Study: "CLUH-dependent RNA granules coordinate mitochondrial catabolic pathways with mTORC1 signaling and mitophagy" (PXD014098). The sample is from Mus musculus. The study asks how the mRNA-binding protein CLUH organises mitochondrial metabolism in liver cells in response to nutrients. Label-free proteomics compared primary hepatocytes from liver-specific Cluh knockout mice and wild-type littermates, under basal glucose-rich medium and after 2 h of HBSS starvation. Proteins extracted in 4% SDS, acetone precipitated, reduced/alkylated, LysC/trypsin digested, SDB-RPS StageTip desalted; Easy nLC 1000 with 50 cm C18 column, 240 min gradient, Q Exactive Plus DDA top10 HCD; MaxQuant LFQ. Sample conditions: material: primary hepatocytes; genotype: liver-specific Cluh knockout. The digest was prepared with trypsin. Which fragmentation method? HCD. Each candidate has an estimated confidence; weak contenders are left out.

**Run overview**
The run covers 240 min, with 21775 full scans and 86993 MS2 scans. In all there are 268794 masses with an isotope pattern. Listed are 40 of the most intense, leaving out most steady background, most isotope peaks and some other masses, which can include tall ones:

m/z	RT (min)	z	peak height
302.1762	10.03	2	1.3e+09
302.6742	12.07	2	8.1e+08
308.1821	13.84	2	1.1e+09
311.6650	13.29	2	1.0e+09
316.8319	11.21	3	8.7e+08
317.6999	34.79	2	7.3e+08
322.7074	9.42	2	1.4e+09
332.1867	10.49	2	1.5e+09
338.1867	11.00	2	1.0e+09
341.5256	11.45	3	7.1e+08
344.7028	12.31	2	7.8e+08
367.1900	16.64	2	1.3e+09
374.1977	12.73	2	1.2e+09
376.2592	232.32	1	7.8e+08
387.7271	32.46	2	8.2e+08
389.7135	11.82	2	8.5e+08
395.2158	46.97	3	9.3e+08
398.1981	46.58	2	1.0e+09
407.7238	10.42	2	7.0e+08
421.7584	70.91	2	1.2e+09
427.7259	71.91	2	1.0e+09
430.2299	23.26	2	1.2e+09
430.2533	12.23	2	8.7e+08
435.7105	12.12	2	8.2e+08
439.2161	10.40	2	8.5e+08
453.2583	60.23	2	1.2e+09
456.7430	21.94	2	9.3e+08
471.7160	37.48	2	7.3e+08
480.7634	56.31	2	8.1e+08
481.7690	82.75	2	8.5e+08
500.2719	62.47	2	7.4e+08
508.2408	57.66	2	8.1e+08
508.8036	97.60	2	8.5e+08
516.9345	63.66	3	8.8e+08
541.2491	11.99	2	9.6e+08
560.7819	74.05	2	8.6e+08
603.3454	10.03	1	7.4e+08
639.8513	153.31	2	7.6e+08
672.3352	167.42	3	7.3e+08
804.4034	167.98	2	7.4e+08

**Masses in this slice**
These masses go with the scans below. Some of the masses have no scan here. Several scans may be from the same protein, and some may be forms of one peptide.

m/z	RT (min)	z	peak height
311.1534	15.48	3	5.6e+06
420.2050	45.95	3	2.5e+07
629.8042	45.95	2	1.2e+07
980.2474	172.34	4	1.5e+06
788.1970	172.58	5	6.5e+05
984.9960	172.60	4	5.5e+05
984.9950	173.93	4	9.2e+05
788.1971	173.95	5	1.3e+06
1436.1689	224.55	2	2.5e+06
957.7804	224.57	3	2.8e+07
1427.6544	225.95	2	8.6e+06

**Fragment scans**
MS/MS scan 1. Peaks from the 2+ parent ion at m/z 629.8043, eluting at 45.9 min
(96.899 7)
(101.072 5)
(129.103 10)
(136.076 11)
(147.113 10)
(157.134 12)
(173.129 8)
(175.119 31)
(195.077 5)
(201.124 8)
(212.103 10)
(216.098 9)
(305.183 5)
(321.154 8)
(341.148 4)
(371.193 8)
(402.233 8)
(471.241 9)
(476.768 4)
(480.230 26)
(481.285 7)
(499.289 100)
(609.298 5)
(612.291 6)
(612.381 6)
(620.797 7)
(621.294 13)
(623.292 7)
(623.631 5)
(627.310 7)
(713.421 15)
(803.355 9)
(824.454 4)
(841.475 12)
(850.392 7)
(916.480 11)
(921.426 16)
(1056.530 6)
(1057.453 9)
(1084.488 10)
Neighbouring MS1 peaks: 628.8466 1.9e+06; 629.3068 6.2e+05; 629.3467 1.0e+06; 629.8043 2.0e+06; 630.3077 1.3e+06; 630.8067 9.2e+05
Peak assignments: 136.076 = Y immonium, 157.134 = a2, 175.119 = y1, 321.154 = y2-17, 480.230 = y7(2+), 620.797 = parent-18(2+), 621.294 = parent-17(2+), 803.355 = y6, 850.392 = b7, 921.426 = b8, 1057.453 = y8-17, 1084.488 = b9
Peptide: ALDRC[Carbamidomethyl]YAAYR
Match confidence: 99%
From: Hydroxymethylglutaryl-CoA synthase, mitochondrial (Hmgcs2, P54869)

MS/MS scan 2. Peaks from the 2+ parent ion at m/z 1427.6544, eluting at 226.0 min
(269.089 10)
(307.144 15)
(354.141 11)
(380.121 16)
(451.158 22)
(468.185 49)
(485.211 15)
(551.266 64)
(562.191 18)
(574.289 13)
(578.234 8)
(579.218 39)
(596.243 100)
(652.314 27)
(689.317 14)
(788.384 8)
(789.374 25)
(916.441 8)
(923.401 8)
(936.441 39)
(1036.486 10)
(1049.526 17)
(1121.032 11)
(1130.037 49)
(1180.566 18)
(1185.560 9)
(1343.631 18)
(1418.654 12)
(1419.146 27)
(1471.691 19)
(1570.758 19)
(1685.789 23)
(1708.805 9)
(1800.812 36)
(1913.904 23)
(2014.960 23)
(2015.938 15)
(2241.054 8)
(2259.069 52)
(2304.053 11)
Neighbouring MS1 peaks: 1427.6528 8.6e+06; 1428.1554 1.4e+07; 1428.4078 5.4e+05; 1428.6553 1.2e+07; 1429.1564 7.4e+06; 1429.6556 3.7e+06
Peak assignments: 307.144 = y2, 354.141 = b4, 451.158 = b5-17, 468.185 = b5, 551.266 = y4, 574.289 = internal PFTLD, 578.234 = b6-18, 579.218 = b6-17, 596.243 = b6, 652.314 = y5, 689.317 = internal PFTLDD, 789.374 = y6, 923.401 = b9-18, 936.441 = y7, 1036.486 = b10-18, 1049.526 = y8, 1121.032 = y18-18(2+), 1130.037 = y18(2+), 1180.566 = y9, 1185.560 = y19-17(2+), 1343.631 = y10, 1418.654 = parent-18(2+), 1419.146 = parent-17(2+), 1471.691 = y11, 1570.758 = y12, 1685.789 = y13, 1800.812 = y14, 1913.904 = y15, 2014.960 = y16, 2241.054 = y18-18, 2259.069 = y18, 2304.053 = b20
Peptide: [Gln->pyro-Glu]-QAGNNQPFTLDDVQYMIFHTPFC[Carbamidomethyl]K
Match confidence: 99%
From: Hydroxymethylglutaryl-CoA synthase, mitochondrial (Hmgcs2, P54869)

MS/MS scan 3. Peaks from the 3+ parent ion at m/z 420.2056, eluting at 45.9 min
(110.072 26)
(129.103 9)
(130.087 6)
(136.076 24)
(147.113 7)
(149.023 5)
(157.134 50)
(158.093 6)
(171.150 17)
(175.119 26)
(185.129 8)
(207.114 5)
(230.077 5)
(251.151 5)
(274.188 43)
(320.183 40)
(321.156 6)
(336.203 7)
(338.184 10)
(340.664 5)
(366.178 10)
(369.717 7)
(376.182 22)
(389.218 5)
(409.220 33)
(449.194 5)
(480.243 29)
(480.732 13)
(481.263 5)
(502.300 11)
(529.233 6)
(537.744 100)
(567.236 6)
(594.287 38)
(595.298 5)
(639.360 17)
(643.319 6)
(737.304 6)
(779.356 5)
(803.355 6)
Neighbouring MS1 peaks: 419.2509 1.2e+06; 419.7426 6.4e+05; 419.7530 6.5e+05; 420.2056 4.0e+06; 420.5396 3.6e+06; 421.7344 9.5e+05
Peak assignments: 136.076 = Y immonium, 157.134 = a2, 158.093 = y1-17, 175.119 = y1, 185.129 = b2, 321.156 = y2-17, 338.184 = y2, 409.220 = y3, 529.233 = y8-17(2+), 537.744 = y8(2+), 594.287 = y9(2+), 643.319 = y5, 779.356 = b6, 803.355 = y6
Peptide: ALDRC[Carbamidomethyl]YAAYR
Match confidence: 99%
From: Hydroxymethylglutaryl-CoA synthase, mitochondrial (Hmgcs2, P54869)

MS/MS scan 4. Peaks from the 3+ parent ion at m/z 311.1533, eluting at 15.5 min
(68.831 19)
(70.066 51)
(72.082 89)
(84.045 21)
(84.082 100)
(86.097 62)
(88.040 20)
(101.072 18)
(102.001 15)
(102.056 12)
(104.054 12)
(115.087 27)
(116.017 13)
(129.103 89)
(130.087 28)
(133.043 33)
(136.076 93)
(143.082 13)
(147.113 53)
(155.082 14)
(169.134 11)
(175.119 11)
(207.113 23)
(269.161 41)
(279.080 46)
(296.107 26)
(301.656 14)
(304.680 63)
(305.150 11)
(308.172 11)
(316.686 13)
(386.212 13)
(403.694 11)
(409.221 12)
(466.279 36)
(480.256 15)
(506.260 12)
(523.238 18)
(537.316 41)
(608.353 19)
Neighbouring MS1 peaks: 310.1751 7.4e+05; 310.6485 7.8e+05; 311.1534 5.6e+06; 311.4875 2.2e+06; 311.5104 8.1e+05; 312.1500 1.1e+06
Peak assignments: 84.082 = K-17 immonium, 129.103 = y1-18, 130.087 = y1-17, 133.043 = a1, 136.076 = Y immonium, 147.113 = y1, 269.161 = y4(2+), 296.107 = a2, 304.680 = y5(2+), 305.150 = parent-18(3+), 386.212 = y6(2+), 466.279 = y3, 537.316 = y4, 608.353 = y5
Peptide: C[Carbamidomethyl]YAAYRK
Match confidence: 99%
From: Hydroxymethylglutaryl-CoA synthase, mitochondrial (Hmgcs2, P54869)

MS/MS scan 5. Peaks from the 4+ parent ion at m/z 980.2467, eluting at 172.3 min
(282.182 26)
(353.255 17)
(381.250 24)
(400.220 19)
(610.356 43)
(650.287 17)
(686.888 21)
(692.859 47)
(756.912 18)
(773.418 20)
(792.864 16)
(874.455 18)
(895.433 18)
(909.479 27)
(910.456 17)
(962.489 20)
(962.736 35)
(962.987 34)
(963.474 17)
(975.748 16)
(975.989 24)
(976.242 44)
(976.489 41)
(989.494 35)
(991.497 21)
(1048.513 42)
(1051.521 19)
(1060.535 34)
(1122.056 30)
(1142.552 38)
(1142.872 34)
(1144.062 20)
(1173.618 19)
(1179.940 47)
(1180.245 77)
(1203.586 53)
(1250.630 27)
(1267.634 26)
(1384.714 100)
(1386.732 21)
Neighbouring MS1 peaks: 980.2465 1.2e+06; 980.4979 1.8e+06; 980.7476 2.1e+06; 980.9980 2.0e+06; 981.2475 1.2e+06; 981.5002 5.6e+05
Peak assignments: 282.182 = b3, 353.255 = a4, 381.250 = b4, 400.220 = y4, 610.356 = y6, 686.888 = b13(2+), 692.859 = y13(2+), 756.912 = y14(2+), 773.418 = y7, 909.479 = b17(2+), 962.489 = y34(4+), 962.736 = y34(4+) M+1, 962.987 = y34(4+) M+2, 975.748 = parent-18(4+), 975.989 = parent-17(4+), 976.242 = parent-17(4+) M+1, 976.489 = parent-17(4+) M+2, 989.494 = y9, 1048.513 = b19(2+), 1060.535 = y10, 1122.056 = b20(2+), 1173.618 = y11, 1203.586 = b21(2+), 1250.630 = y33(3+), 1267.634 = b22(2+), 1384.714 = y13
Peptide: APLVLEQGLRGTHMENAYDFYKPNLASEYPLVD[Dehydrated]GK
Match confidence: 40%
From: Hydroxymethylglutaryl-CoA synthase, mitochondrial (Hmgcs2, P54869), if the peptide is right

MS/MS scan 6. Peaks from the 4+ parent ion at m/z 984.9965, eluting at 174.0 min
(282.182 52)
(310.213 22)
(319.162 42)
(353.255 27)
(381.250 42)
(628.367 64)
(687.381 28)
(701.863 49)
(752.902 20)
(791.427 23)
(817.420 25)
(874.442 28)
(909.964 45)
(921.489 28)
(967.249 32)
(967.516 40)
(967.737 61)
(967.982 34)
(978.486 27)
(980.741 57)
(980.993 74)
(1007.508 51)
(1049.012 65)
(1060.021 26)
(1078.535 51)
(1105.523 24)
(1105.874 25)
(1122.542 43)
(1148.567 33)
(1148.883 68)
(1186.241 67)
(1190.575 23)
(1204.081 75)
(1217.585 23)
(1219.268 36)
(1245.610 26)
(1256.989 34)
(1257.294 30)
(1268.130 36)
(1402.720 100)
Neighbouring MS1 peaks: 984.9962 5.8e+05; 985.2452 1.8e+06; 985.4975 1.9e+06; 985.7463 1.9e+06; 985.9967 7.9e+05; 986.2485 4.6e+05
Peak assignments: 282.182 = b3, 310.213 = internal PLV, 319.162 = y3, 353.255 = a4, 381.250 = b4, 628.367 = y6, 687.381 = b13(2+), 701.863 = y13(2+), 752.902 = b14(2+), 791.427 = y7, 817.420 = b15(2+), 874.442 = b16(2+), 909.964 = b17(2+), 978.486 = y17(2+), 980.741 = parent-17(4+), 980.993 = parent-17(4+) M+1, 1007.508 = y9, 1049.012 = b19(2+), 1060.021 = y18(2+), 1078.535 = y10, 1105.523 = y29(3+), 1122.542 = b20(2+), 1186.241 = y31(3+), 1204.081 = b21(2+), 1219.268 = y32(3+), 1268.130 = b22(2+), 1402.720 = y13
Peptide: APLVLEQ[Deamidated]GLRGTHMENAYDFYKPNLASEYPLVDGK
Match confidence: 85%
From: Hydroxymethylglutaryl-CoA synthase, mitochondrial (Hmgcs2, P54869)

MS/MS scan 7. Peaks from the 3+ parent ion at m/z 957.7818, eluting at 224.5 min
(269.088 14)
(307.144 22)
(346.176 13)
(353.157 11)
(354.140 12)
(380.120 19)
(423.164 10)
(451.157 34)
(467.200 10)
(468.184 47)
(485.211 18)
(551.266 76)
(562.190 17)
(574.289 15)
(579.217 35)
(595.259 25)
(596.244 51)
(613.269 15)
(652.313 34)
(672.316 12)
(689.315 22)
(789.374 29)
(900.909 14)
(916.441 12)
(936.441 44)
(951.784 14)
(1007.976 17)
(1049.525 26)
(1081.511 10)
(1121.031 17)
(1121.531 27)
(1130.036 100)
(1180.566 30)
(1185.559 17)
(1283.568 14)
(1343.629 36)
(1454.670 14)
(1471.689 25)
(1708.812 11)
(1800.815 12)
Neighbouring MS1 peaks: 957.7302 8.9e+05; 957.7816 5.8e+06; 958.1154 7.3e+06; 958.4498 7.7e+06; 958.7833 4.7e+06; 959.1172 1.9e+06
Against scan 2, the neutral mass is about 17.03 Da heavier. Recurring here: scan 2's y6, y7, y8, y9, y10, y11, y14 and y18(2+). Moved by the same mass: scan 2's b5 to 485.211, b6 to 613.269.
Peak assignments: 307.144 = y2, 346.176 = internal PFT, 353.157 = b4-18, 354.140 = b4-17, 467.200 = b5-18, 468.184 = b5-17, 485.211 = b5, 551.266 = y4, 574.289 = internal PFTLD, 595.259 = b6-18, 596.244 = b6-17, 613.269 = b6, 652.313 = y5, 672.316 = y10(2+), 689.315 = internal PFTLDD, 789.374 = y6, 900.909 = y14(2+), 936.441 = y7, 951.784 = parent-18(3+), 1007.976 = y16(2+), 1049.525 = y8, 1081.511 = y17(2+), 1121.031 = y18-18(2+), 1121.531 = y18-17(2+), 1130.036 = y18(2+), 1180.566 = y9, 1185.559 = y19-17(2+), 1283.568 = b12-18, 1343.629 = y10, 1454.670 = y11-17, 1471.689 = y11, 1800.815 = y14
Peptide: QAGNNQPFTLDDVQYMIFHTPFC[Carbamidomethyl]K
Match confidence: 99%
From: Hydroxymethylglutaryl-CoA synthase, mitochondrial (Hmgcs2, P54869)

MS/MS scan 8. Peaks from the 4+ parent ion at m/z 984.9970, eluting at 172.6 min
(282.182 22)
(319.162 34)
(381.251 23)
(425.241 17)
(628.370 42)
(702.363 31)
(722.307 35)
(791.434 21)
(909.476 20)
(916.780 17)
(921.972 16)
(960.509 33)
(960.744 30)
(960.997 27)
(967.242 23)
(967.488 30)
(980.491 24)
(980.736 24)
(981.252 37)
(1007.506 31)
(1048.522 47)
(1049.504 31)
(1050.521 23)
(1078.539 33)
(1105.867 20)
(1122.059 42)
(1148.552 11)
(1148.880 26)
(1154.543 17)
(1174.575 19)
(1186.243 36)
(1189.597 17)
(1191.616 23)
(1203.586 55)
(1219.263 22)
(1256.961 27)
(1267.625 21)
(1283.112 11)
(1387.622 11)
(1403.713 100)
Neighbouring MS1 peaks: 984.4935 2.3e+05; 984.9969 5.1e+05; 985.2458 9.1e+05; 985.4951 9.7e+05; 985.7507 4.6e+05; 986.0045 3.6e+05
The same precursor as scan 6. A modification may sit on another residue here, which would move the fragments between the two sites. Recurring here: scan 6's b4, y3, y6, y7, y9, y10, y31(3+) and y32(3+).
Peak assignments: 282.182 = b3, 319.162 = y3, 381.251 = b4, 425.241 = internal PLVD, 628.370 = y6, 702.363 = y13(2+), 791.434 = y7, 909.476 = b17(2+), 967.242 = y34(4+), 967.488 = y34(4+) M+1, 980.491 = parent-18(4+), 980.736 = parent-17(4+), 1007.506 = y9, 1048.522 = b19(2+), 1049.504 = b28(3+), 1078.539 = y10, 1122.059 = b20(2+), 1148.552 = y30(3+), 1148.880 = y30(3+) M+1, 1186.243 = y31(3+), 1191.616 = y11, 1203.586 = b21(2+), 1219.263 = y32(3+), 1256.961 = y33(3+), 1267.625 = b22(2+), 1283.112 = y22(2+), 1403.713 = y13
Peptide: APLVLEQGLRGTHMENAYDFYKPN[Deamidated]LASEYPLVDGK
Match confidence: 85%
From: Hydroxymethylglutaryl-CoA synthase, mitochondrial (Hmgcs2, P54869)

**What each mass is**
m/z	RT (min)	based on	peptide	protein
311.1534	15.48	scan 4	C[Carbamidomethyl]YAAYRK	Hmgcs2
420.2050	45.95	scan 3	ALDRC[Carbamidomethyl]YAAYR	Hmgcs2
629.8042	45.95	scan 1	ALDRC[Carbamidomethyl]YAAYR	Hmgcs2
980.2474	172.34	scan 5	APLVLEQGLRGTHMENAYDFYKPNLASEYPLVD[Dehydrated]GK (only a guess)	Hmgcs2, if the peptide is right
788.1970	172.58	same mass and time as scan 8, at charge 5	APLVLEQGLRGTHMENAYDFYKPN[Deamidated]LASEYPLVDGK	Hmgcs2
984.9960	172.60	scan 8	APLVLEQGLRGTHMENAYDFYKPN[Deamidated]LASEYPLVDGK	Hmgcs2
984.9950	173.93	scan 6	APLVLEQ[Deamidated]GLRGTHMENAYDFYKPNLASEYPLVDGK	Hmgcs2
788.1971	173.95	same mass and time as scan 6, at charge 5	APLVLEQ[Deamidated]GLRGTHMENAYDFYKPNLASEYPLVDGK	Hmgcs2
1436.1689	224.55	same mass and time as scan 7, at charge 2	QAGNNQPFTLDDVQYMIFHTPFC[Carbamidomethyl]K	Hmgcs2
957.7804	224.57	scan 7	QAGNNQPFTLDDVQYMIFHTPFC[Carbamidomethyl]K	Hmgcs2
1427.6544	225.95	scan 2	[Gln->pyro-Glu]-QAGNNQPFTLDDVQYMIFHTPFC[Carbamidomethyl]K	Hmgcs2

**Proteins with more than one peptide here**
- Scans 1, 2, 3, 4, 6, 7 and 8: 4 peptides of Hydroxymethylglutaryl-CoA synthase, mitochondrial (Hmgcs2, P54869). These scans cover residues 222-256, 265-275 and 283-306 of its 508 residues. Scan 5 may belong here too.